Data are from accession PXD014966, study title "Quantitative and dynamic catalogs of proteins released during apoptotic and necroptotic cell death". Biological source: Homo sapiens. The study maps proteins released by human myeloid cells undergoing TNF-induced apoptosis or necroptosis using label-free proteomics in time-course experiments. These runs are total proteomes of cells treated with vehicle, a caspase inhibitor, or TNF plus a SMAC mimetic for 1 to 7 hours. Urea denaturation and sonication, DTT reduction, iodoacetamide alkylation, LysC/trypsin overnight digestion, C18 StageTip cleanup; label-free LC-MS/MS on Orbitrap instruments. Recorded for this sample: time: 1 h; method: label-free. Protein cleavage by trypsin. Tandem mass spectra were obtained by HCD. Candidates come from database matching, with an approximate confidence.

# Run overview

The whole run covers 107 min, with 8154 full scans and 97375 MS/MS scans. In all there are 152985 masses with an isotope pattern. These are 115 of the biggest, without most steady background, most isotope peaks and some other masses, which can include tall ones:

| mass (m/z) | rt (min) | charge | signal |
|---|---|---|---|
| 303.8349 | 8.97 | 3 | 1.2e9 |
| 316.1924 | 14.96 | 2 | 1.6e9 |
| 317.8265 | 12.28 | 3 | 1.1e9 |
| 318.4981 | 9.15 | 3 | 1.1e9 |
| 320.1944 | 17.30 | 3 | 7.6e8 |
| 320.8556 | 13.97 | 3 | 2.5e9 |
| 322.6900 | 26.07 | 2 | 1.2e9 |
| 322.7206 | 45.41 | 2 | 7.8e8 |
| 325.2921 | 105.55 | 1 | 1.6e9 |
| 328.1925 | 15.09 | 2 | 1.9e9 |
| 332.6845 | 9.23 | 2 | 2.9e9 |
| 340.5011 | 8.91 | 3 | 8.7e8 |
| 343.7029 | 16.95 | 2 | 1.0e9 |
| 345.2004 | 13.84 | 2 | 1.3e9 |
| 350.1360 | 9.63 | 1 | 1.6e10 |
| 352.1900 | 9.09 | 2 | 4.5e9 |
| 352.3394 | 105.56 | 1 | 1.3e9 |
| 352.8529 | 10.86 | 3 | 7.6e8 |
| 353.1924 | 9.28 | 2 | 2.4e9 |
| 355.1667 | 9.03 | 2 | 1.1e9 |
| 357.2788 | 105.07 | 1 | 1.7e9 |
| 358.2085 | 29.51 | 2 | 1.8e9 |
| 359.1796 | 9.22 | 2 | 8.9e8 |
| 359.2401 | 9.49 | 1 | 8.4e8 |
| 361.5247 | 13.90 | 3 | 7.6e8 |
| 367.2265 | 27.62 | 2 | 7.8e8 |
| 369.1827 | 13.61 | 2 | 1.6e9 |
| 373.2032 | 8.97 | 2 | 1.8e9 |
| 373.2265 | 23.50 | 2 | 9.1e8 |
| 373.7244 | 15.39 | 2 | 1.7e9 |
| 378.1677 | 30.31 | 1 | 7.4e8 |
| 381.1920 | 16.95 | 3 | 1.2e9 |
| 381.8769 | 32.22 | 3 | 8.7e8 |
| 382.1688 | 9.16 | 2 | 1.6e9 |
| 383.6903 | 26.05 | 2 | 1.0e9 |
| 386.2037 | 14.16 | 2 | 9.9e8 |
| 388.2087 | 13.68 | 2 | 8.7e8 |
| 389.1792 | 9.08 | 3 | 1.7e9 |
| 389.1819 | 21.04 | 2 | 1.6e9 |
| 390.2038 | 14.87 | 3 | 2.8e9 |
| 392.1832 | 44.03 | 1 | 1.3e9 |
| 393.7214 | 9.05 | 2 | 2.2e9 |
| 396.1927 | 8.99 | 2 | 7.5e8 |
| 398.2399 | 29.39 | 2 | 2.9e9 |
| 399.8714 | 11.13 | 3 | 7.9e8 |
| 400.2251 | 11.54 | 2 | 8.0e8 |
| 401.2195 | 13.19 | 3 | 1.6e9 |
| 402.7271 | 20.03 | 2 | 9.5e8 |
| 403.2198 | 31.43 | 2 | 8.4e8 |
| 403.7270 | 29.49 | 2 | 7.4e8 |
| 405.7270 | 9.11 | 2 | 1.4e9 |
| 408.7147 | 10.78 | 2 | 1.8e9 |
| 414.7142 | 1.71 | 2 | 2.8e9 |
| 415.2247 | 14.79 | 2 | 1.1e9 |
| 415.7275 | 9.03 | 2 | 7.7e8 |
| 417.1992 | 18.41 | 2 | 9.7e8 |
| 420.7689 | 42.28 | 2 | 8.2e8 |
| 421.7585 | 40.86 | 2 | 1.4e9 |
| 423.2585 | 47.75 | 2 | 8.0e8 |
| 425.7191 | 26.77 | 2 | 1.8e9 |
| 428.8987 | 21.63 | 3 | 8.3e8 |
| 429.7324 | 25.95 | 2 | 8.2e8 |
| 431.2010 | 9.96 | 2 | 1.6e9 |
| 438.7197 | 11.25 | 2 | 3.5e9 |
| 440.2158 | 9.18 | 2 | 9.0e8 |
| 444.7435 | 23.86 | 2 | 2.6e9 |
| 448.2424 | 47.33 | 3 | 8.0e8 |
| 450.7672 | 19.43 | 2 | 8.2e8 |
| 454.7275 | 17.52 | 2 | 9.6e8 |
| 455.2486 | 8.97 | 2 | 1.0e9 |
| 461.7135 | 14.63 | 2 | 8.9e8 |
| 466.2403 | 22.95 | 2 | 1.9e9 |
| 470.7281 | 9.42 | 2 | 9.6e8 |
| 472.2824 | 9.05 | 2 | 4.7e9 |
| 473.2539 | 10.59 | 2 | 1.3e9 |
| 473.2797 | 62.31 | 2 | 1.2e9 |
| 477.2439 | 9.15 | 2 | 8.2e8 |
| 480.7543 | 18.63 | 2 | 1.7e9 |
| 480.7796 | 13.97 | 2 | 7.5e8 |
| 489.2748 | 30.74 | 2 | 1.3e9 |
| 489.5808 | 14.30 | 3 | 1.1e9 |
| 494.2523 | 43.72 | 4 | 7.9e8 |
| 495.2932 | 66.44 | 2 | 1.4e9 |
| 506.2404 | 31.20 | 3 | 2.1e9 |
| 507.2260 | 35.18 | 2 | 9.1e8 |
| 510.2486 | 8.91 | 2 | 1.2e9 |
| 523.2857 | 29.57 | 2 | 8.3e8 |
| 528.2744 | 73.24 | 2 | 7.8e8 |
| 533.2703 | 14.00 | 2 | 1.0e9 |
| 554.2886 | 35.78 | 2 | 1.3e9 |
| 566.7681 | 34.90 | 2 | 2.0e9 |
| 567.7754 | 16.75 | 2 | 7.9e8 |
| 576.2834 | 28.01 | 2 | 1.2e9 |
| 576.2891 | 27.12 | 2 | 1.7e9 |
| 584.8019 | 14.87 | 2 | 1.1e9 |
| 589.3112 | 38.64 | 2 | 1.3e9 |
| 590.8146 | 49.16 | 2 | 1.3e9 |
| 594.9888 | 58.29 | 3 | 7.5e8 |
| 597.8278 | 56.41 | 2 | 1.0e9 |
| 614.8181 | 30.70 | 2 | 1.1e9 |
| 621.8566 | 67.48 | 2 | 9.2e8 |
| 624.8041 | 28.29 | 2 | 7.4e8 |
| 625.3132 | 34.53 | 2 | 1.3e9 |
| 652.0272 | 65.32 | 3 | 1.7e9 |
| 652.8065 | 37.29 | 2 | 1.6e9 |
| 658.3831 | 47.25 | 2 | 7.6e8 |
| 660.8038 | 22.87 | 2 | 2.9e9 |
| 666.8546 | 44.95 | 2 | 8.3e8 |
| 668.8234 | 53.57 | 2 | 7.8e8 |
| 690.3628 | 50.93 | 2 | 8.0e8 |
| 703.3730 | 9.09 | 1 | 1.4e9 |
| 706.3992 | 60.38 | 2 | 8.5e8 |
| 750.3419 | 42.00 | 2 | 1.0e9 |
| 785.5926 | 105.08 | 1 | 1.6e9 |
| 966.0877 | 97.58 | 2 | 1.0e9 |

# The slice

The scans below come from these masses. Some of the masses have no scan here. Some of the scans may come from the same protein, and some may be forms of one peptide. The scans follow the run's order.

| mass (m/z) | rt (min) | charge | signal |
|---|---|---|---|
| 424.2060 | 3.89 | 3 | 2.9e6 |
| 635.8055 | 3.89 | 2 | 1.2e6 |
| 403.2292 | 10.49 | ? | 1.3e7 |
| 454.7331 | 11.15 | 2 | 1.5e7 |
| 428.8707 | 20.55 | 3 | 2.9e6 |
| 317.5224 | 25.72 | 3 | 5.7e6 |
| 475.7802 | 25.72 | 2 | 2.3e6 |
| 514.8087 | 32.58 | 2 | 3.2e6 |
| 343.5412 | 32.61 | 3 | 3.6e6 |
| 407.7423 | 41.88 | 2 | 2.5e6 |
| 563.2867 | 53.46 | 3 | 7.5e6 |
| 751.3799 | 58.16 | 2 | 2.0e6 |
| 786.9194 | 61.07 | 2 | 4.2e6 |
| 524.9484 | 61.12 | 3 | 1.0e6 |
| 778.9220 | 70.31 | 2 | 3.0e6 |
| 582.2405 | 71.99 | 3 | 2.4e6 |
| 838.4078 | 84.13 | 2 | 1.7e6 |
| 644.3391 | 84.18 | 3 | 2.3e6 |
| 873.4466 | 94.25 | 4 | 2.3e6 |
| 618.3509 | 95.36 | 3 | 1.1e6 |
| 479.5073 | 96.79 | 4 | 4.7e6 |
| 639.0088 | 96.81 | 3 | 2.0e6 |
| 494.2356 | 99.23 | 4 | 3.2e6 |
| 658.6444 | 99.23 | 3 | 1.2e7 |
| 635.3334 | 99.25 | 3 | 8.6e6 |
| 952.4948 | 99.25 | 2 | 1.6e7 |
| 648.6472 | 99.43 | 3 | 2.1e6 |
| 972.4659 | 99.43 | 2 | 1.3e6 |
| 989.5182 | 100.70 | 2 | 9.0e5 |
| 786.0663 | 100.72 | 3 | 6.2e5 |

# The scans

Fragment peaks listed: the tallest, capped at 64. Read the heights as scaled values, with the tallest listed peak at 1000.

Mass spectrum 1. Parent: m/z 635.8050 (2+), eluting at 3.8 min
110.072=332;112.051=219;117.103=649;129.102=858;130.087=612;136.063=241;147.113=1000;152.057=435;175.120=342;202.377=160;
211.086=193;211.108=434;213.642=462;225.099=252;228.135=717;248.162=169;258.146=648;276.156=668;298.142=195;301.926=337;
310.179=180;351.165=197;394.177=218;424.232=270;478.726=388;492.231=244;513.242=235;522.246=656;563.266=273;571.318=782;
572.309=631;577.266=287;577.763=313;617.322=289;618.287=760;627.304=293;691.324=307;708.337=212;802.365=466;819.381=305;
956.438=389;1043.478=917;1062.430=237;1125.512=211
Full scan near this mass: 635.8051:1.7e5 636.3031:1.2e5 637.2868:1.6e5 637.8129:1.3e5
Assignment: VQSHQQASEEK, almost certain, 99%
Protein: Mitotic checkpoint serine/threonine-protein kinase BUB1 beta (BUB1B, O60566)
Fragment ions: Imm-H at 110.072 | y1-H2O at 129.102 | y1-NH3 at 130.087 | y1 at 147.113 | b2-NH3 at 211.108 | internal SH at 225.099 | b2 at 228.135 | y2-H2O at 258.146 | y2 at 276.156 | b3-NH3 at 298.142 | y8(2+) at 478.726 | y4 at 492.231 | y9-H2O(2+) at 513.242 | y9(2+) at 522.246 | y5 at 563.266 | y10-H2O(2+) at 577.266 | y10-NH3(2+) at 577.763 | y6 at 691.324 | b6 at 708.337 | y7-NH3 at 802.365 | y7 at 819.381 | y8 at 956.438 | y9 at 1043.478

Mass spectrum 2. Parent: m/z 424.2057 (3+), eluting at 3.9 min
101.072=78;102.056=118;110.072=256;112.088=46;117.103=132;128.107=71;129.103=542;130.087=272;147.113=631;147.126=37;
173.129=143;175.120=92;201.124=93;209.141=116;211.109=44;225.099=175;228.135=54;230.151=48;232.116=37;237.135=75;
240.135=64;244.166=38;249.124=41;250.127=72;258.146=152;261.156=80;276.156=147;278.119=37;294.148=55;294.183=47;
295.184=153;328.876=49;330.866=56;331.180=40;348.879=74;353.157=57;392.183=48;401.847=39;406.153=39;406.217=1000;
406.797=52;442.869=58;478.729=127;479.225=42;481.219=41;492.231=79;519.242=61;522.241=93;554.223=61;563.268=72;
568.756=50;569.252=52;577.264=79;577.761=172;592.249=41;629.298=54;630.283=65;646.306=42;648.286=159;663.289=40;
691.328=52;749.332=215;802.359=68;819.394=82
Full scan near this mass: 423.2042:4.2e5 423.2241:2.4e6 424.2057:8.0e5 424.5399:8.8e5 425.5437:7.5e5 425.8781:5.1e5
Same neutral mass as scan 1, in a different charge state and at about the same time. Recurring here: that scan's y1, y2, y4, y5, y6, y7, y8(2+) and y9(2+).
Assignment: VQSHQQASEEK, almost certain, 99%
Protein: Mitotic checkpoint serine/threonine-protein kinase BUB1 beta (BUB1B, O60566)
Fragment ions: Imm-Q at 101.072 | Imm-E at 102.056 | Imm-H at 110.072 | y1-H2O at 129.103 | y1-NH3 at 130.087 | y1 at 147.113 | b2-NH3 at 211.109 | b2 at 228.135 | y2-H2O at 258.146 | y2 at 276.156 | internal QSH at 353.157 | y8(2+) at 478.729 | internal QSHQ at 481.219 | y4 at 492.231 | y9(2+) at 522.241 | y5 at 563.268 | y10-H2O(2+) at 577.264 | y10-NH3(2+) at 577.761 | y6 at 691.328 | y7-NH3 at 802.359 | y7 at 819.394

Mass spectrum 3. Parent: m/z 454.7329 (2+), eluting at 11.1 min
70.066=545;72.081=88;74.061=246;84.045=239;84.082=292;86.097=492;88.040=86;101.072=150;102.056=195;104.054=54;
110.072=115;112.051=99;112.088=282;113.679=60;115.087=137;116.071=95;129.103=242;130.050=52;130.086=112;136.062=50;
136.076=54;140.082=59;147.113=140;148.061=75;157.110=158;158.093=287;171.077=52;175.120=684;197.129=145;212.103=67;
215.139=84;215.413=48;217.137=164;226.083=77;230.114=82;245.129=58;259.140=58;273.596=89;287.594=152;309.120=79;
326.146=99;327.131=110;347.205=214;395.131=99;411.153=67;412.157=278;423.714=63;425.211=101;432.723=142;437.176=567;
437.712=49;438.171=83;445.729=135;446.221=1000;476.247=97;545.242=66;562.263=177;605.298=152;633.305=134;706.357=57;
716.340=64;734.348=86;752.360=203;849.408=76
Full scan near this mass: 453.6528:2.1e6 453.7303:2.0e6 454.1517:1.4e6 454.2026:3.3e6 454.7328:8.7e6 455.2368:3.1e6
Assignment: RFEEATR, almost certain, 99%
Protein: Unconventional myosin-If (MYO1F, O00160)
Fragment ions: Imm-T at 74.061 | Imm-E-H2O at 84.045 | Imm-E at 102.056 | Imm-R-NH3 at 112.088 | y1-H2O at 157.110 | y1-NH3 at 158.093 | y1 at 175.120 | y4-NH3(2+) at 230.114 | y2-NH3 at 259.140 | y3 at 347.205 | parent-H2O(2+) at 445.729 | parent-NH3(2+) at 446.221 | y4 at 476.247 | b4-NH3 at 545.242 | b4 at 562.263 | y5 at 605.298 | b5 at 633.305 | a6 at 706.357 | b6-H2O at 716.340 | b6 at 734.348 | y6 at 752.360

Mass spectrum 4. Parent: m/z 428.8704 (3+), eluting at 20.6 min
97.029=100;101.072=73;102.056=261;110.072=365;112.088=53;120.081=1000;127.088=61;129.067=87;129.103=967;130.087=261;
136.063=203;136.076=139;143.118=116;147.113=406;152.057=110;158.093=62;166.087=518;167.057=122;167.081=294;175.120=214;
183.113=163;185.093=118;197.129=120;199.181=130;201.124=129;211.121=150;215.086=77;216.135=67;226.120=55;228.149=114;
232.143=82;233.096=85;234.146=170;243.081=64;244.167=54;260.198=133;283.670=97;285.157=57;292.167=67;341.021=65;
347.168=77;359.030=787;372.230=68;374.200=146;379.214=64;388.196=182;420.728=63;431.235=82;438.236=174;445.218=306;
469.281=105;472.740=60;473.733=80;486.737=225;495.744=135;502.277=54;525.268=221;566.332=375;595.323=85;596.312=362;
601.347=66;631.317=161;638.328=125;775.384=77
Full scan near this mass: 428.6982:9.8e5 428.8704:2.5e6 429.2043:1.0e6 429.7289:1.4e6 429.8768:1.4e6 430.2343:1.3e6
Assignment: ARPPSEHNTEF, almost certain, 99%
Protein: Unconventional myosin-If (MYO1F, O00160)
Fragment ions: Imm-E at 102.056 | Imm-H at 110.072 | Imm-R-NH3 at 112.088 | Imm-F at 120.081 | y1 at 166.087 | b2-NH3 at 211.121 | b2 at 228.149 | b7(2+) at 388.196 | b8(2+) at 445.218 | b9-H2O(2+) at 486.737 | b9(2+) at 495.744 | b6 at 638.328 | b7 at 775.384

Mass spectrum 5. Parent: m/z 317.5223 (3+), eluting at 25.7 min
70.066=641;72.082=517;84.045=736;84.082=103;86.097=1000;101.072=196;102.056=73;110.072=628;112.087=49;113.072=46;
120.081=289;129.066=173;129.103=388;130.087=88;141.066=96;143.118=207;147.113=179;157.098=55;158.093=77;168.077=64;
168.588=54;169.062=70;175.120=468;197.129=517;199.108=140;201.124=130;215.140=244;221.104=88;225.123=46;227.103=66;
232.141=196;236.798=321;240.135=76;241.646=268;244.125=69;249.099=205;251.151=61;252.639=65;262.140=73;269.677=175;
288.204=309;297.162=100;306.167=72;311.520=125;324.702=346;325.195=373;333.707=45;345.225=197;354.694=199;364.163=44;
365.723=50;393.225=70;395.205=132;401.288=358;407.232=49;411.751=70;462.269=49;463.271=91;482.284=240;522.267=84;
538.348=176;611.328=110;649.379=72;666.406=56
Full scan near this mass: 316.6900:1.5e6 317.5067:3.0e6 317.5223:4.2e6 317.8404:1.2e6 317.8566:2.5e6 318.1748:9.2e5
Assignment: QGVQHLLR, almost certain, 99%
Protein: Unconventional myosin-If (MYO1F, O00160)
Fragment ions: Imm-V at 72.082 | Imm-Q-NH3 at 84.045 | Imm-L/I at 86.097 | a1 at 101.072 | Imm-H at 110.072 | Imm-R-NH3 at 112.087 | a2 at 158.093 | b2-H2O at 168.077 | b2-NH3 at 169.062 | y1 at 175.120 | y4(2+) at 269.677 | y2 at 288.204 | parent-H2O(3+) at 311.520 | y5-NH3(2+) at 325.195 | y5(2+) at 333.707 | b4-H2O at 395.205 | y3 at 401.288 | y7(2+) at 411.751 | y4 at 538.348 | y5-NH3 at 649.379 | y5 at 666.406

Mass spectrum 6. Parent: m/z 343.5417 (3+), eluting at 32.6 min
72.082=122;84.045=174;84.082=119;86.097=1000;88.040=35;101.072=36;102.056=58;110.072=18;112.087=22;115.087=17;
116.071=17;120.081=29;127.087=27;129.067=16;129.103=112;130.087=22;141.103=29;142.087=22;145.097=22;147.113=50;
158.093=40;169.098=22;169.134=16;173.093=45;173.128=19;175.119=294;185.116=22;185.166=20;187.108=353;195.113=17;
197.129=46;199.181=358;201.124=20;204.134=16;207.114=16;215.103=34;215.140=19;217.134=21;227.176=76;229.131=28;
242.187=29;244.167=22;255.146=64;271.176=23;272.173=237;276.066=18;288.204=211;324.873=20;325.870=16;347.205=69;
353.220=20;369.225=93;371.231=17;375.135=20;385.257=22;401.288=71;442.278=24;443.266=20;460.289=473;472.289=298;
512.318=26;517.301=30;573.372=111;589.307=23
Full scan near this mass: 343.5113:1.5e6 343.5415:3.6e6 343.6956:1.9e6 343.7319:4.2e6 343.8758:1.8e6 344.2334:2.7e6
Assignment: KLEEQILR, highly likely, 95%
Protein: PAXIP1-associated glutamate-rich protein 1 (PAGR1, Q9BTK6)
Fragment ions: Imm-E-H2O at 84.045 | Imm-K-NH3 at 84.082 | Imm-L/I at 86.097 | Imm-Q at 101.072 | Imm-E at 102.056 | Imm-R-NH3 at 112.087 | y1-NH3 at 158.093 | y1 at 175.119 | b2 at 242.187 | y2-NH3 at 271.176 | y2 at 288.204 | b3-H2O at 353.220 | b3 at 371.231 | y3 at 401.288 | y4-NH3 at 512.318

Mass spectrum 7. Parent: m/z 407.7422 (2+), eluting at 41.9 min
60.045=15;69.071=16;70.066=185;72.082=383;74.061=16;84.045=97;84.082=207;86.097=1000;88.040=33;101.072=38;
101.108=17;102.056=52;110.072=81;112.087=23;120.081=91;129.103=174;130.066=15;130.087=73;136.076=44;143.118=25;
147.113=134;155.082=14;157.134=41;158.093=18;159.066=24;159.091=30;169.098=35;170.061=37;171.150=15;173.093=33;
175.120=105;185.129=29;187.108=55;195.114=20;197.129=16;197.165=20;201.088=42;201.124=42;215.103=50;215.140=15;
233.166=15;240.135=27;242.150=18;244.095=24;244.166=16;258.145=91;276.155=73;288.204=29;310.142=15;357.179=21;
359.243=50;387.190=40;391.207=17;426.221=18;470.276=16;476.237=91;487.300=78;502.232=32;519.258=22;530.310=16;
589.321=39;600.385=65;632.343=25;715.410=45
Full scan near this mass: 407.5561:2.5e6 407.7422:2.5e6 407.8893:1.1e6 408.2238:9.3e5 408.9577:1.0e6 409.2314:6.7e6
Assignment: VDIQALR, almost certain, 99%
Protein: Unconventional myosin-If (MYO1F, O00160)
Fragment ions: Imm-V at 72.082 | Imm-Q-NH3 at 84.045 | Imm-L/I at 86.097 | Imm-D at 88.040 | Imm-Q at 101.072 | Imm-R-NH3 at 112.087 | internal AL-CO at 157.134 | y1-NH3 at 158.093 | y1 at 175.120 | internal AL at 185.129 | a2 at 187.108 | b2 at 215.103 | internal IQ at 242.150 | y2 at 288.204 | internal DIQ at 357.179 | y3 at 359.243 | y4-NH3 at 470.276 | y4 at 487.300 | y5 at 600.385 | y6 at 715.410

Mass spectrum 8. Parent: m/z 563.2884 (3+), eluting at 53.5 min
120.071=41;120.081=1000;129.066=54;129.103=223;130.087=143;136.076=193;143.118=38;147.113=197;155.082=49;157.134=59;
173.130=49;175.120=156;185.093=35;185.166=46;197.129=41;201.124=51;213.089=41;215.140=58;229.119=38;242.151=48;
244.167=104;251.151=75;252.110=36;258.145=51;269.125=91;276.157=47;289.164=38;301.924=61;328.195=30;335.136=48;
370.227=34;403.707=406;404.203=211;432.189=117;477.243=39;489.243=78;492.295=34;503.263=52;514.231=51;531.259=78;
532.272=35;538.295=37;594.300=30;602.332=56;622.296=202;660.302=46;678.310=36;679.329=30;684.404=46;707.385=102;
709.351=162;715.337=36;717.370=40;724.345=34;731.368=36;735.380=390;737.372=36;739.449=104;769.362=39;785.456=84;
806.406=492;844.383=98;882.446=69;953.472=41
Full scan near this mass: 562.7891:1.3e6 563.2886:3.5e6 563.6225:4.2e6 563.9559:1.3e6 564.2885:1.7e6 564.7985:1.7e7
Assignment: LHGQEGLFPGNYVEK, almost certain, 99%
Protein: Unconventional myosin-If (MYO1F, O00160)
Fragment ions: Imm-F at 120.081 | y1-H2O at 129.103 | y1-NH3 at 130.087 | Imm-Y at 136.076 | y1 at 147.113 | internal PG at 155.082 | internal VE-CO at 201.124 | internal VE at 229.119 | b2 at 251.151 | y2-H2O at 258.145 | internal PGN at 269.125 | y2 at 276.157 | internal GNY at 335.136 | y7(2+) at 403.707 | internal PGNY at 432.189 | y8(2+) at 477.243 | internal PGNYV at 531.259 | y4 at 538.295 | a6 at 594.300 | b6 at 622.296 | internal PGNYVE at 660.302 | a7 at 707.385 | y6 at 709.351 | b7-H2O at 717.370 | b7 at 735.380 | y7 at 806.406 | b8 at 882.446 | y8 at 953.472

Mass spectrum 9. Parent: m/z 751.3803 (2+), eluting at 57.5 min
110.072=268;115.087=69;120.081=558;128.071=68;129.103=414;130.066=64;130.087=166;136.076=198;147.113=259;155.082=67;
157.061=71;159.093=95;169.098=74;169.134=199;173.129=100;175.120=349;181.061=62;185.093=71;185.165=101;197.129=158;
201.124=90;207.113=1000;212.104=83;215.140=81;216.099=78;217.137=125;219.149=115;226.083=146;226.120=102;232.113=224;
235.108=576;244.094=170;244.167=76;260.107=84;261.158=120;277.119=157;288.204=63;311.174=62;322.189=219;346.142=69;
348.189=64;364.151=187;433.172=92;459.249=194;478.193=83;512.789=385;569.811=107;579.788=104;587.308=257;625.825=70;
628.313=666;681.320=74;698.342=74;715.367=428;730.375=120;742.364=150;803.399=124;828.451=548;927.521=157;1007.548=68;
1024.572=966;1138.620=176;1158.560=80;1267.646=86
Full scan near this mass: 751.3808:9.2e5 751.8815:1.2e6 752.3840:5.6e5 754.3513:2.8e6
Assignment: SFENPVLQQHFR, almost certain, 99%
Protein: X-ray repair cross-complementing protein 6 (XRCC6, P12956)
Fragment ions: Imm-H at 110.072 | Imm-F at 120.081 | internal PV-CO at 169.134 | y1 at 175.120 | internal PV at 197.129 | a2 at 207.113 | internal NP at 212.104 | internal EN-CO at 216.099 | internal EN-H2O at 226.083 | b2 at 235.108 | internal EN at 244.094 | internal FE at 277.119 | internal NPV at 311.174 | y2 at 322.189 | b3-H2O at 346.142 | b3 at 364.151 | y3 at 459.249 | b4 at 478.193 | y8(2+) at 512.789 | y9(2+) at 569.811 | y4 at 587.308 | y10-NH3(2+) at 625.825 | y5-NH3 at 698.342 | y5 at 715.367 | y6 at 828.451 | y7 at 927.521 | y8-NH3 at 1007.548 | y8 at 1024.572 | y9 at 1138.620

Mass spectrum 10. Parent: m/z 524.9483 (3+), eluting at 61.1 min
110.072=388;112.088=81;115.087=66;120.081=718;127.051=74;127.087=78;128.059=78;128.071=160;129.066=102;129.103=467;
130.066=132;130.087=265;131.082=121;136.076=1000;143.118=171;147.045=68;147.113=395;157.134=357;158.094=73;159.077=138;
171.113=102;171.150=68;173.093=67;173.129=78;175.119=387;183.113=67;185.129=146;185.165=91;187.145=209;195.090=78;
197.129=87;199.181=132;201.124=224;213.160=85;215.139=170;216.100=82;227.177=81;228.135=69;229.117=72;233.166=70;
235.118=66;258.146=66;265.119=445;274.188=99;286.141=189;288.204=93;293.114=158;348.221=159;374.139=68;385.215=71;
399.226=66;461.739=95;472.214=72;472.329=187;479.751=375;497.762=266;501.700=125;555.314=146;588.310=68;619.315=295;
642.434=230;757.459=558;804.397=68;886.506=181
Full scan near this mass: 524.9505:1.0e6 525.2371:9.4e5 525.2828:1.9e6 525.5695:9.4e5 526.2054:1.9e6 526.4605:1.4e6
Assignment: GDILVVATGQPEM(ox)VK, highly likely, 90%
Protein: C-1-tetrahydrofolate synthase, cytoplasmic (MTHFD1, P11586)
Fragment ions: y1-H2O at 129.103 | y1-NH3 at 130.087 | y1 at 147.113 | a3 at 258.146 | b3 at 286.141 | b4 at 399.226 | y5-CH4SO at 555.314 | y5 at 619.315 | y7 at 804.397

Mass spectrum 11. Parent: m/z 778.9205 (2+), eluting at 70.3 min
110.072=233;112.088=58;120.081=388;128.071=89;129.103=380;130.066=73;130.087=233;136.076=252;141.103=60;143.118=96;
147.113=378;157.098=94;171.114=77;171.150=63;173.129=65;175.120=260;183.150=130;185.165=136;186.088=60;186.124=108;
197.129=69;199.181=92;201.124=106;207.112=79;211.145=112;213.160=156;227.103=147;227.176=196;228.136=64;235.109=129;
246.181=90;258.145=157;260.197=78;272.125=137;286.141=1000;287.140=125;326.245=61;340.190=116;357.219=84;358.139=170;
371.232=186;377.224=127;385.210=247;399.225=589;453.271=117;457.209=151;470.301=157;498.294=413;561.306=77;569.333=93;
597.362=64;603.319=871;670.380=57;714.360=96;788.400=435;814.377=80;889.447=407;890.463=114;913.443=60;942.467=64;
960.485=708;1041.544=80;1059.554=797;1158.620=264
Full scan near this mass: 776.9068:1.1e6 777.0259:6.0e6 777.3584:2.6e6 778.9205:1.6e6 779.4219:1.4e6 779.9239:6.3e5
Relative to scan 10, the neutral mass is about 16.00 Da lighter. The peaks in common include that scan's b3, b4 and y1. Shifted by that mass: that scan's y5 to 603.319, y7 to 788.400.
Assignment: GDILVVATGQPEMVK, almost certain, 99%
Protein: C-1-tetrahydrofolate synthase, cytoplasmic (MTHFD1, P11586)
Fragment ions: y1-H2O at 129.103 | y1-NH3 at 130.087 | internal VA-CO at 143.118 | y1 at 147.113 | internal VA at 171.114 | internal LV-CO at 185.165 | internal GQ at 186.088 | internal IL-CO at 199.181 | internal LV at 213.160 | internal PE at 227.103 | internal IL at 227.176 | y2 at 246.181 | a3 at 258.145 | b3 at 286.141 | internal ILV at 326.245 | a4 at 371.232 | y3 at 377.224 | b4 at 399.225 | a5 at 470.301 | b5 at 498.294 | b6 at 597.362 | y5 at 603.319 | y7 at 788.400 | y8 at 889.447 | y9-H2O at 942.467 | y9 at 960.485 | y10-H2O at 1041.544 | y10 at 1059.554 | y11 at 1158.620

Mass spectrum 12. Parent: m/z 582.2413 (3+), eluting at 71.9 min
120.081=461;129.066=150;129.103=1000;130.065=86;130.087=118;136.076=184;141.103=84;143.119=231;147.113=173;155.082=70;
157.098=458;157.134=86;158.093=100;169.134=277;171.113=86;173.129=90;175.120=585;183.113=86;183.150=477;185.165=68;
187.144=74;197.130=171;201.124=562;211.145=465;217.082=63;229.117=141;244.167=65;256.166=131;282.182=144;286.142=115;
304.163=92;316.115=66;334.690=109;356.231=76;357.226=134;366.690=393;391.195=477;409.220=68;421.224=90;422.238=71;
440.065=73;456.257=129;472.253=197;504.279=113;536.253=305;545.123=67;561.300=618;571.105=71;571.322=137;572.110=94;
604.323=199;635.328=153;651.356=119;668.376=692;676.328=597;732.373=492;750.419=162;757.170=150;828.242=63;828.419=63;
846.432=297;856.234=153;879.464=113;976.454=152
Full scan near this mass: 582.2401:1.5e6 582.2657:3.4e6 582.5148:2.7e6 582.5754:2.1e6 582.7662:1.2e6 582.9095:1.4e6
Assignment: GAEEMETVIPVDVM(ox)R plus an iron(III) ion in place of three protons (+52.911 Da), site not determined, highly likely, 90%
Protein: Parkinson disease protein 7 (PARK7, Q99497)
Fragment ions: b2 at 129.066 | y1-NH3 at 158.093 | y1 at 175.120 | y6-CH4SO(2+) at 334.690 | y3-CH4SO at 357.226 | y6(2+) at 366.690 | y3 at 421.224 | b4 at 440.065 | y4-CH4SO at 472.253 | y4 at 536.253 | b5 at 571.105 | y5-CH4SO at 571.322 | y6-CH4SO at 668.376 | y6 at 732.373

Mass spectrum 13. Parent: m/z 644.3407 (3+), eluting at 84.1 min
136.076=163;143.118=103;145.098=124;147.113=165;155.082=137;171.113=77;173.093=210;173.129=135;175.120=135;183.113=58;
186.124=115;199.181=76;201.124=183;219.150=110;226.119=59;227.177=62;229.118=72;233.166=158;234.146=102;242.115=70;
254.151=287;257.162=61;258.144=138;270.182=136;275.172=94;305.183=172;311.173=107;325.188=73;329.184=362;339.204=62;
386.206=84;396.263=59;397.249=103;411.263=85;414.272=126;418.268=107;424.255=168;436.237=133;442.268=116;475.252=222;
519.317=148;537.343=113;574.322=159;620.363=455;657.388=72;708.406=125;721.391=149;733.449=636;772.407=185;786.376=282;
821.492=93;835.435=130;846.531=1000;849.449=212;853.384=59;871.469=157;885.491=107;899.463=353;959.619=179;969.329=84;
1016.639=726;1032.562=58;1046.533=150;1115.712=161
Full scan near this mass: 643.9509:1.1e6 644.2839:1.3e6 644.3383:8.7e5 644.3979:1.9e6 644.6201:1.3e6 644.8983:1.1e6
Assignment: AGDLRDTGIFLDLM(ox)HLK, highly likely, 90%
Protein: X-ray repair cross-complementing protein 6 (XRCC6, P12956)
Fragment ions: y1 at 147.113 | y6-CH4SO at 708.406 | y6 at 772.407 | b8 at 786.376 | y7-CH4SO at 821.492 | a9 at 871.469 | y7 at 885.491 | b9 at 899.463 | y8 at 1032.562 | b10 at 1046.533
Probably co-isolated: ATVGILITTIASK (2+), giving b2 at 173.093 | y2 at 234.146 | y3 at 305.183 | b4 at 329.184 | y4 at 418.268 | b5 at 442.268 | y5 at 519.317 | y6 at 620.363 | y7 at 733.449 | y8 at 846.531 | y9 at 959.619 | y10 at 1016.639 | y11 at 1115.712

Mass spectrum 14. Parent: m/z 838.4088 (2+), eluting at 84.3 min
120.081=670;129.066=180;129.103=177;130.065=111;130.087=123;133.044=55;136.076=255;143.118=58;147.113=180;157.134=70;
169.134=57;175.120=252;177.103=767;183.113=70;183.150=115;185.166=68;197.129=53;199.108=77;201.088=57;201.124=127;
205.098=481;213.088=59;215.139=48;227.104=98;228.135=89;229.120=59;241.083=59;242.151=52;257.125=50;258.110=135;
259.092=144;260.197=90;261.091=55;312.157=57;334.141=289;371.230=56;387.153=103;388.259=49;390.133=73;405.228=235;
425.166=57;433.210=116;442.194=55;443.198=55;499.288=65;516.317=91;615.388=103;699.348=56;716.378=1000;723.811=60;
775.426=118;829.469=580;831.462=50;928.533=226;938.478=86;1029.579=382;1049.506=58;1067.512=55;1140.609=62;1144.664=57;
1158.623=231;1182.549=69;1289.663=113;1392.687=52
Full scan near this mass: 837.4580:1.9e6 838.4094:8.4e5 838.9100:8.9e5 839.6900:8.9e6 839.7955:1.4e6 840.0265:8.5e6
Assignment: GAEEMETVIPVDVMR, almost certain, 99%
Protein: Parkinson disease protein 7 (PARK7, Q99497)
Fragment ions: b2 at 129.066 | y1 at 175.120 | b3 at 258.110 | internal PVD at 312.157 | b4 at 387.153 | internal EEM at 390.133 | y3 at 405.228 | y6-NH3 at 699.348 | y6 at 716.378 | y7 at 829.469 | y8 at 928.533 | y9 at 1029.579 | y10-H2O at 1140.609 | y10 at 1158.623 | y11 at 1289.663

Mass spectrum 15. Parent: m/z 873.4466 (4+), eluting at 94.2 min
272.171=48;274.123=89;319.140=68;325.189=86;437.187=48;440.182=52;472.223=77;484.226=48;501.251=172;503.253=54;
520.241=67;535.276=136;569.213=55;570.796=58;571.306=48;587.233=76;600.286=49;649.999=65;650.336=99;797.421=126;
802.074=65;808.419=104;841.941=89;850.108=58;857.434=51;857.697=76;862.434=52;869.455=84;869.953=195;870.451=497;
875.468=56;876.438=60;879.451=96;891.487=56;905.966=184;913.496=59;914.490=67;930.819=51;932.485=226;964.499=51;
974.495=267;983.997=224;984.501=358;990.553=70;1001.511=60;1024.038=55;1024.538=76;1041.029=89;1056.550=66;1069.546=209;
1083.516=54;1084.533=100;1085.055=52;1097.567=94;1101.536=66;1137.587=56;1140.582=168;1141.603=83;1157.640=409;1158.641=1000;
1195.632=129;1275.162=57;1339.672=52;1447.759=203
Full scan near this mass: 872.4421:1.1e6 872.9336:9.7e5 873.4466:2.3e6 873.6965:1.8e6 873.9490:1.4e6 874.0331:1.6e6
Assignment: PNLM(ox)QTLEGTPVFVHAGPFANIAHGNSSIIADR, almost certain, 99%
Protein: C-1-tetrahydrofolate synthase, cytoplasmic (MTHFD1, P11586)
Fragment ions: b3 at 325.189 | b4 at 472.223 | y10(2+) at 535.276 | y11(2+) at 570.796 | b5 at 600.286 | y19(3+) at 649.999 | y19(3+) isotope at 650.336 | y23(3+) at 797.421 | y16(2+) at 841.941 | y25(3+) at 850.108 | y17(2+) at 870.451 | y8 at 875.468 | b16(2+) at 876.438 | y18(2+) at 905.966 | y9-H2O at 914.490 | y27(3+) at 930.819 | y9 at 932.485 | y28(3+) at 964.499 | y19(2+) at 974.495 | y20(2+) at 1024.038 | y20(2+) isotope at 1024.538 | y10 at 1069.546 | b10-H2O at 1083.516 | y21(2+) at 1097.567 | b10 at 1101.536 | y11 at 1140.582 | y23(2+) at 1195.632

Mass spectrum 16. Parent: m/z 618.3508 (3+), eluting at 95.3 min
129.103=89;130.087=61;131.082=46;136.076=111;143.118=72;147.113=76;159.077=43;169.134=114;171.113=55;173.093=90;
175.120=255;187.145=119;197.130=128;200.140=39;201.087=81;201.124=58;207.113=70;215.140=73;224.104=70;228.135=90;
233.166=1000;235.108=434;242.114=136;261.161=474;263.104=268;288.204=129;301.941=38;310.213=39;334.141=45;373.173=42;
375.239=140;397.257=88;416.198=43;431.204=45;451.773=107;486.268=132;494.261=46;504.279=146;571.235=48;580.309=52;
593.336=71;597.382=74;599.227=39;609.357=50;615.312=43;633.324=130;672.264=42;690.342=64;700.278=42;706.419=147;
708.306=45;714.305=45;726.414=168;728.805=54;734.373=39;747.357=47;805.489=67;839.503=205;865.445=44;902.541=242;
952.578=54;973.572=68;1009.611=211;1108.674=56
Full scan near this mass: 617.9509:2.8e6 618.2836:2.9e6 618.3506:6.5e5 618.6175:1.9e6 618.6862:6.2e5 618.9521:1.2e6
Assignment: GTTLTAAEVGIIESIHLK, almost certain, 99%
Protein: Structural maintenance of chromosomes protein 6 (SMC6, Q96SB8)
Fragment ions: y1-H2O at 129.103 | y1-NH3 at 130.087 | a2 at 131.082 | y1 at 147.113 | b2 at 159.077 | b3-H2O at 242.114 | y3 at 397.257 | y5 at 597.382 | y6 at 726.414 | y7 at 839.503 | y8 at 952.578 | y9 at 1009.611 | y10 at 1108.674
Probably co-isolated: DFAPVIVEAFK (2+), giving b2 at 263.104 | b3 at 334.141 | y4 at 494.261 | y6 at 706.419 | y7 at 805.489 | y8 at 902.541 | y9 at 973.572

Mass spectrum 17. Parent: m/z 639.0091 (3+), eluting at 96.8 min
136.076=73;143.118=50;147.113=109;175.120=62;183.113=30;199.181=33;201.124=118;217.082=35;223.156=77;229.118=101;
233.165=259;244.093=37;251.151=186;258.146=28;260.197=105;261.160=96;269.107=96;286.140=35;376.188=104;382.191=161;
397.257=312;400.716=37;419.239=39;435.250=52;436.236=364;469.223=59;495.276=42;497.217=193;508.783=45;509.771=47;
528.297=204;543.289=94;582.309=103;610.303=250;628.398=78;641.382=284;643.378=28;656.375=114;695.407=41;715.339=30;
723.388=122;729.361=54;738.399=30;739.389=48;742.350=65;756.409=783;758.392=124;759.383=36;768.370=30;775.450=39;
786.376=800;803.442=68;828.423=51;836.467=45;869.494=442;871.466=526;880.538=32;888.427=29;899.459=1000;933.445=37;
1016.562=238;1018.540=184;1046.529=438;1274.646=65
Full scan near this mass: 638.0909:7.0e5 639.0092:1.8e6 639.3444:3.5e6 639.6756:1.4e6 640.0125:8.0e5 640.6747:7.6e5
Against scan 13, the neutral mass is about 15.99 Da lighter. The peaks in common include that scan's b8, b9, b10 and y1. Moved by the same mass: that scan's y6 to 756.409, y7 to 869.494, y8 to 1016.562.
Assignment: AGDLRDTGIFLDLMHLK, almost certain, 99%
Protein: X-ray repair cross-complementing protein 6 (XRCC6, P12956)
Fragment ions: y1 at 147.113 | internal DL-CO at 201.124 | internal DT at 217.082 | internal HL-CO at 223.156 | internal DL at 229.118 | internal IF-CO at 233.165 | b3 at 244.093 | internal HL at 251.151 | y2 at 260.197 | internal IF at 261.160 | internal MH at 269.107 | internal GDL at 286.140 | internal FLD at 376.188 | internal LMH at 382.191 | y3 at 397.257 | y7(2+) at 435.250 | internal LMHL at 495.276 | internal DLMH at 497.217 | y8(2+) at 508.783 | y4 at 528.297 | y5 at 641.382 | b7 at 729.361 | y6-H2O at 738.399 | y6-NH3 at 739.389 | y6 at 756.409 | b8-H2O at 768.370 | b8 at 786.376 | b15(2+) at 828.423 | y14(2+) at 836.467 | y7 at 869.494 | a9 at 871.466 | b9 at 899.459 | y8 at 1016.562 | a10 at 1018.540 | b10 at 1046.529 | b12 at 1274.646

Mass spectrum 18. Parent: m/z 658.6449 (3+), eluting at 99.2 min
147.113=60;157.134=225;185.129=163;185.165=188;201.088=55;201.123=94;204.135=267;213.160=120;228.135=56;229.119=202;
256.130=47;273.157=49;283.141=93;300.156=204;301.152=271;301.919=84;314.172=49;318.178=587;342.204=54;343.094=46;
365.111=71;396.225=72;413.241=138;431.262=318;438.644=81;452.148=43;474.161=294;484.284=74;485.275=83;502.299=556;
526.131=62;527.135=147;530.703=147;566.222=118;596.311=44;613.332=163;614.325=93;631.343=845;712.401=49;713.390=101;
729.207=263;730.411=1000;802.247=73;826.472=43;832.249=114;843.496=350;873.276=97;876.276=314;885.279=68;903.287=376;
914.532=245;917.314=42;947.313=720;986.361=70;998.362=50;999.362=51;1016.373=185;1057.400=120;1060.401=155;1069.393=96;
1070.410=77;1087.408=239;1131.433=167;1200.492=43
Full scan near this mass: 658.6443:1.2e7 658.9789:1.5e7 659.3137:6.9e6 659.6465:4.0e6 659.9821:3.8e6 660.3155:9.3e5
Assignment: GPGTSFEFALAIVEALNGK with an iron(III) ion in place of three protons (+52.911 Da); the site is not settled, highly likely, 90%
Protein: Parkinson disease protein 7 (PARK7, Q99497)
Fragment ions: y1 at 147.113 | internal AL-CO at 157.134 | internal AL at 185.129 | internal IV-CO at 185.165 | internal EA at 201.088 | internal VE-CO at 201.123 | y2 at 204.135 | internal IV at 213.160 | internal LN at 228.135 | internal VE at 229.119 | internal PGT at 256.130 | internal VEA at 300.156 | y3-NH3 at 301.152 | internal EAL at 314.172 | y3 at 318.178 | internal IVE at 342.204 | y8-H2O(2+) at 413.241 | y4 at 431.262 | y5-NH3 at 485.275 | y5 at 502.299 | y6-H2O at 613.332 | y6 at 631.343 | y7-H2O at 712.401 | y7-NH3 at 713.390 | b7 at 729.207 | y7 at 730.411 | y8-NH3 at 826.472 | y8 at 843.496 | b8 at 876.276 | y9 at 914.532 | b9 at 947.313 | b10 at 1060.401 | b11 at 1131.433

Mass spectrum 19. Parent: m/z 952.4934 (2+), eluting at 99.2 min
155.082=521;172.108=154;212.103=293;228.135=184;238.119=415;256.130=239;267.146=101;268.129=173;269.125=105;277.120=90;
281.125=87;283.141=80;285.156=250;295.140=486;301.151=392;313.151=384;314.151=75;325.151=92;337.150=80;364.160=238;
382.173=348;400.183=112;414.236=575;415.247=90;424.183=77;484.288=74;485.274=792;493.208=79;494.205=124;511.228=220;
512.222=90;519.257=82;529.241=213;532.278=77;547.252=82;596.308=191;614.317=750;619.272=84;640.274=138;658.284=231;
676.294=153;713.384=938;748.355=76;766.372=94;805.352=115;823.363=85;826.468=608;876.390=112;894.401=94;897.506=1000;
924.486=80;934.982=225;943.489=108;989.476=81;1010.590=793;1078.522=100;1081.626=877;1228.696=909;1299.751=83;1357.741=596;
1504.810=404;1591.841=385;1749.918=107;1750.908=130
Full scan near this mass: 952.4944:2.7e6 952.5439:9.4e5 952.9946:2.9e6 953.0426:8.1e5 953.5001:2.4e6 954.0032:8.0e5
Assignment: GPGTSFEFALAIVEALN(-nh3)GK, more likely than not, 75%
Protein: Parkinson disease protein 7 (PARK7, Q99497), if the peptide is right
Fragment ions: b2 at 155.082 | b3 at 212.103 | internal PGT-H2O at 238.119 | internal PGT at 256.130 | internal LN(-nh3)G at 268.129 | internal FE at 277.120 | y3-H2O at 283.141 | a4 at 285.156 | b4-H2O at 295.140 | y3 at 301.151 | b4 at 313.151 | b5-H2O at 382.173 | b5 at 400.183 | y4 at 414.236 | y5 at 485.274 | a6 at 519.257 | b6-H2O at 529.241 | b6 at 547.252 | y6-H2O at 596.308 | y6 at 614.317 | internal PGTSFE at 619.272 | b7-H2O at 658.284 | b7 at 676.294 | y7 at 713.384 | b8-H2O at 805.352 | b8 at 823.363 | y8 at 826.468 | b9-H2O at 876.390 | b9 at 894.401 | y9 at 897.506 | parent-H2O(2+) at 943.489 | b10-H2O at 989.476 | y10 at 1010.590 | b11 at 1078.522 | y11 at 1081.626 | y12 at 1228.696 | y13 at 1357.741 | y14 at 1504.810 | y15 at 1591.841 | y17 at 1749.918 | y17 isotope at 1750.908

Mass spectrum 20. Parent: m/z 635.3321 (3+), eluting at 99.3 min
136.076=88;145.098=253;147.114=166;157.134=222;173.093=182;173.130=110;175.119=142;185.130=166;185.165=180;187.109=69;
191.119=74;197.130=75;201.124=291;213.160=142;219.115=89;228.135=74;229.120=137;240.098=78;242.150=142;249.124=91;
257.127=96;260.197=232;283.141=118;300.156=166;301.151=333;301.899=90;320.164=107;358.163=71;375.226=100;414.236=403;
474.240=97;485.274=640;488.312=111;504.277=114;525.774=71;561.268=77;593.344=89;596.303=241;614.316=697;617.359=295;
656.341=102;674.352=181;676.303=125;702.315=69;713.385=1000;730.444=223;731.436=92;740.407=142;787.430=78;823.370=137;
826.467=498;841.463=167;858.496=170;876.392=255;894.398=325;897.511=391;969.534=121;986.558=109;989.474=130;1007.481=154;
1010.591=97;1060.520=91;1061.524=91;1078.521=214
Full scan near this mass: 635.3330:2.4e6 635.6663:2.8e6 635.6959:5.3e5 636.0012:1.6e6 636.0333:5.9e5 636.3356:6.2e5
Assignment: GPGTSFEFALAIVEALN(-nh3)GK, more likely than not, 65%
Protein: Parkinson disease protein 7 (PARK7, Q99497), if the peptide is right
Fragment ions: y1 at 147.114 | internal AL-CO at 157.134 | internal AL at 185.130 | internal IV-CO at 185.165 | y2-NH3 at 187.109 | internal FA-CO at 191.119 | internal VE-CO at 201.124 | internal IV at 213.160 | internal FA at 219.115 | internal VE at 229.120 | y3-H2O at 283.141 | internal VEA at 300.156 | y3 at 301.151 | y4 at 414.236 | y5 at 485.274 | y6-H2O at 596.303 | y6 at 614.316 | b7 at 676.303 | y7 at 713.385 | y15-H2O(2+) at 787.430 | b8 at 823.370 | y8 at 826.467 | b9-H2O at 876.392 | b9 at 894.398 | y9 at 897.511 | b10-H2O at 989.474 | b10 at 1007.481 | y10 at 1010.591 | b11-H2O at 1060.520 | b11-H2O isotope at 1061.524 | b11 at 1078.521

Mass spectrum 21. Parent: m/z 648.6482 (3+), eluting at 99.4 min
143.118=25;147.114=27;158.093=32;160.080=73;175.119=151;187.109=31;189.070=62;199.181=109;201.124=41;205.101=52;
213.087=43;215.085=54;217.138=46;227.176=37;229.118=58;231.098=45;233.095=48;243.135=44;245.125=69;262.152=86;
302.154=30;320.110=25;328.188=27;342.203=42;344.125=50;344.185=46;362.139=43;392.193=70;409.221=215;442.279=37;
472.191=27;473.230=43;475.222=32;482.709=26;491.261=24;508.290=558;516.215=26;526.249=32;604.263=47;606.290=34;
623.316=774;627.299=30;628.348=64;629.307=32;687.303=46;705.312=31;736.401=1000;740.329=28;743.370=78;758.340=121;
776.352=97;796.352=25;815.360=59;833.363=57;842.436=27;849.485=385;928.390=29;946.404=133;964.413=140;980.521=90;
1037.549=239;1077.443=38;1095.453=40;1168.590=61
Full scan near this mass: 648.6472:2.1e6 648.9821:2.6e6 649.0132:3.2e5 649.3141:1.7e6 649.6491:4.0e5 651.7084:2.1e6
Assignment: MTELETAMGMIIDVFSR, almost certain, 99%
Protein: Protein S100-P (S100P, P25815)
Fragment ions: y1-NH3 at 158.093 | y1 at 175.119 | internal MG at 189.070 | internal II-CO at 199.181 | internal ID-CO at 201.124 | a2 at 205.101 | internal TE-H2O at 213.087 | b2-H2O at 215.085 | internal II at 227.176 | internal ID at 229.118 | internal TE at 231.098 | b2 at 233.095 | internal EL at 243.135 | y2-NH3 at 245.125 | y2 at 262.152 | internal GMI at 302.154 | internal MGM at 320.110 | internal IDV at 328.188 | internal IID at 342.203 | b3-H2O at 344.125 | internal TEL at 344.185 | b3 at 362.139 | y3-NH3 at 392.193 | y3 at 409.221 | b4 at 475.222 | y4-NH3 at 491.261 | y4 at 508.290 | b5 at 604.263 | y5-NH3 at 606.290 | y5 at 623.316 | b6-H2O at 687.303 | b6 at 705.312 | y6 at 736.401 | b7-H2O at 758.340 | b7 at 776.352 | y7 at 849.485 | b9-H2O at 946.404 | b9 at 964.413 | y8 at 980.521 | y9 at 1037.549 | b10-H2O at 1077.443 | b10 at 1095.453 | y10 at 1168.590

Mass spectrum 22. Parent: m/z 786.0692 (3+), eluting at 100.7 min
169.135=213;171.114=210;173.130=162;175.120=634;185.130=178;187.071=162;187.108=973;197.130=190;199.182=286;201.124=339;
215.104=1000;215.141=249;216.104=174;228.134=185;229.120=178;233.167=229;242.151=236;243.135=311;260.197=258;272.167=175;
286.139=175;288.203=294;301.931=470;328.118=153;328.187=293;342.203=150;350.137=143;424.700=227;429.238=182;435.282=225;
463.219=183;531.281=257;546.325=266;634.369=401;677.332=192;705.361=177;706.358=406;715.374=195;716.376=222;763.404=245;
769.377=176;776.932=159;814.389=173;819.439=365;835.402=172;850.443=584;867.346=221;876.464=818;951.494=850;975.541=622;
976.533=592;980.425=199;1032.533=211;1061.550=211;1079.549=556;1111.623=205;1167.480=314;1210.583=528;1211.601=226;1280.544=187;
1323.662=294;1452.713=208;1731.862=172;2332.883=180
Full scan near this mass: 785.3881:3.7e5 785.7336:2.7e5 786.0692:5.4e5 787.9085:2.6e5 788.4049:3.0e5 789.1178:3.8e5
Assignment: DVLFSDLIELMQTSEQAFLR at M+1, almost certain, 99%
Protein: Unconventional myosin-If (MYO1F, O00160)
Fragment ions: y1 at 175.120 | a2 at 187.108 | b2 at 215.104 | y2 at 288.203 | b3 at 328.187 | internal DLI at 342.203 | internal FSD at 350.137 | internal LFSD at 463.219 | y9-H2O(2+) at 531.281 | y5 at 634.369 | y6 at 763.404 | y7 at 850.443 | y8 at 951.494 | b9 at 1032.533 | y9-H2O at 1061.550 | y9 at 1079.549 | y10 at 1210.583 | y11 at 1323.662 | y12 at 1452.713

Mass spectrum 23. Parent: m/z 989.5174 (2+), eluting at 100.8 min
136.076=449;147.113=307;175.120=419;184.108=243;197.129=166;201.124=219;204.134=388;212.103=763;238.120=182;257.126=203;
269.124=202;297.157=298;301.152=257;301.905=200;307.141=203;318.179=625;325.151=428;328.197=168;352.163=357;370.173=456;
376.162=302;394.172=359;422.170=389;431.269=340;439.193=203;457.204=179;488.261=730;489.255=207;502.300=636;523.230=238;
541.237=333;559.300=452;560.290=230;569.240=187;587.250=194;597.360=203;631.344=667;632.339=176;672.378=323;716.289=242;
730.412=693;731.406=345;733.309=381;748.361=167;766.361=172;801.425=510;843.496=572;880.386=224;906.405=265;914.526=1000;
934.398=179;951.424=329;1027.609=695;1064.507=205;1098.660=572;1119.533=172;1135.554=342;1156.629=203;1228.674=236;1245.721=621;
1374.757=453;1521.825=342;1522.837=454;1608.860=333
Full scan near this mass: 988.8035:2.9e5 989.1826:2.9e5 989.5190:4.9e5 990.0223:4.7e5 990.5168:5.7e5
Assignment: (cam)-GPGTSFEFALAIVEALNGK, about even, 50%
Protein: Parkinson disease protein 7 (PARK7, Q99497), if the peptide is right
Fragment ions: y1 at 147.113 | a2 at 184.108 | y2 at 204.134 | b2 at 212.103 | b3 at 269.124 | y3-NH3 at 301.152 | y3 at 318.179 | b4-H2O at 352.163 | b4 at 370.173 | y4 at 431.269 | b5-H2O at 439.193 | b5 at 457.204 | y5 at 502.300 | y6 at 631.344 | y7 at 730.412 | b7 at 733.309 | y8 at 843.496 | b8 at 880.386 | y9 at 914.526 | b9 at 951.424 | y10 at 1027.609 | b10 at 1064.507 | y11 at 1098.660 | b11 at 1135.554 | y12 at 1245.721 | y13 at 1374.757 | y14 at 1521.825 | y14 isotope at 1522.837 | y15 at 1608.860

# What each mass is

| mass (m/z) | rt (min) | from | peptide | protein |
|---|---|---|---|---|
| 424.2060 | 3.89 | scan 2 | VQSHQQASEEK | BUB1B |
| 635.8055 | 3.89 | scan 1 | VQSHQQASEEK | BUB1B |
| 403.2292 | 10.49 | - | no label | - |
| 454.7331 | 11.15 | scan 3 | RFEEATR | MYO1F |
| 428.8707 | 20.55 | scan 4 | ARPPSEHNTEF | MYO1F |
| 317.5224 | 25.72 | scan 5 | QGVQHLLR | MYO1F |
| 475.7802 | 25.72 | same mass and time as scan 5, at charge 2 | QGVQHLLR | MYO1F |
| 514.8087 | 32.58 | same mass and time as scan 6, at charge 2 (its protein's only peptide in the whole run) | KLEEQILR | PAGR1 (rests on one peptide) |
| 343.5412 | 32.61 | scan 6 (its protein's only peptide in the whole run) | KLEEQILR | PAGR1 (rests on one peptide) |
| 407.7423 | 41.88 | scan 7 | VDIQALR | MYO1F |
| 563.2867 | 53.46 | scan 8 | LHGQEGLFPGNYVEK | MYO1F |
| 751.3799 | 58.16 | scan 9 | SFENPVLQQHFR | XRCC6 |
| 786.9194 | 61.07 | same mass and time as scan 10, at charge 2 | GDILVVATGQPEM(ox)VK | MTHFD1 |
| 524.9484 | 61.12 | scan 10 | GDILVVATGQPEM(ox)VK | MTHFD1 |
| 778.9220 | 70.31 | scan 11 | GDILVVATGQPEMVK | MTHFD1 |
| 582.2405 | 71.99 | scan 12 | GAEEMETVIPVDVM(ox)R with an iron(III) ion in place of three protons (+52.911 Da) (unlocalised) | PARK7 |
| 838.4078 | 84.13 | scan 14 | GAEEMETVIPVDVMR | PARK7 |
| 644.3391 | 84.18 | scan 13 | AGDLRDTGIFLDLM(ox)HLK | XRCC6 |
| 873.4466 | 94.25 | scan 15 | PNLM(ox)QTLEGTPVFVHAGPFANIAHGNSSIIADR | MTHFD1 |
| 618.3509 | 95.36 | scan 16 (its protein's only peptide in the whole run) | GTTLTAAEVGIIESIHLK | SMC6 (rests on one peptide) |
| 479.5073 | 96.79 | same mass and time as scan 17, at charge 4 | AGDLRDTGIFLDLMHLK | XRCC6 |
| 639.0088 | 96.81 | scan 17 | AGDLRDTGIFLDLMHLK | XRCC6 |
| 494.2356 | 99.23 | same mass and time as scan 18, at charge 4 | GPGTSFEFALAIVEALNGK plus an iron(III) ion in place of three protons (+52.911 Da), site not determined | PARK7 |
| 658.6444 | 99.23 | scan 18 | GPGTSFEFALAIVEALNGK with an iron(III) ion in place of three protons (+52.911 Da); the site is not settled | PARK7 |
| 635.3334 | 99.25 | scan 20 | GPGTSFEFALAIVEALN(-nh3)GK (uncertain) | PARK7, if the peptide is right |
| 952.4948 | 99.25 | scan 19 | GPGTSFEFALAIVEALN(-nh3)GK (uncertain) | PARK7, if the peptide is right |
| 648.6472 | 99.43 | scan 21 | MTELETAMGMIIDVFSR | S100P |
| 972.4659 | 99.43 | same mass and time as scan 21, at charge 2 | MTELETAMGMIIDVFSR | S100P |
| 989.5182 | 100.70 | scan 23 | (cam)-GPGTSFEFALAIVEALNGK (only a guess) | PARK7, if the peptide is right |
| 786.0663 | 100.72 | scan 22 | DVLFSDLIELMQTSEQAFLR at M+1 | MYO1F |

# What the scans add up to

- Scans 3, 4, 5, 7, 8 and 22: 6 peptides of Unconventional myosin-If (MYO1F, O00160). These scans cover residues 522-541, 651-658, 814-820, 858-864, 997-1007 and 1083-1097 of its 1098 residues.
- Scans 9, 13 and 17: 2 peptides of X-ray repair cross-complementing protein 6 (XRCC6, P12956). These scans cover residues 190-206 and 477-488 of its 609 residues.
- Scans 10, 11 and 15: 2 peptides of C-1-tetrahydrofolate synthase, cytoplasmic (MTHFD1, P11586). These scans cover residues 209-223 and 621-653 of its 935 residues.
- Scans 12, 14 and 18: 2 peptides of Parkinson disease protein 7 (PARK7, Q99497). These scans cover residues 13-27 and 157-175 of its 189 residues. Scans 19, 20 and 23 may belong here too.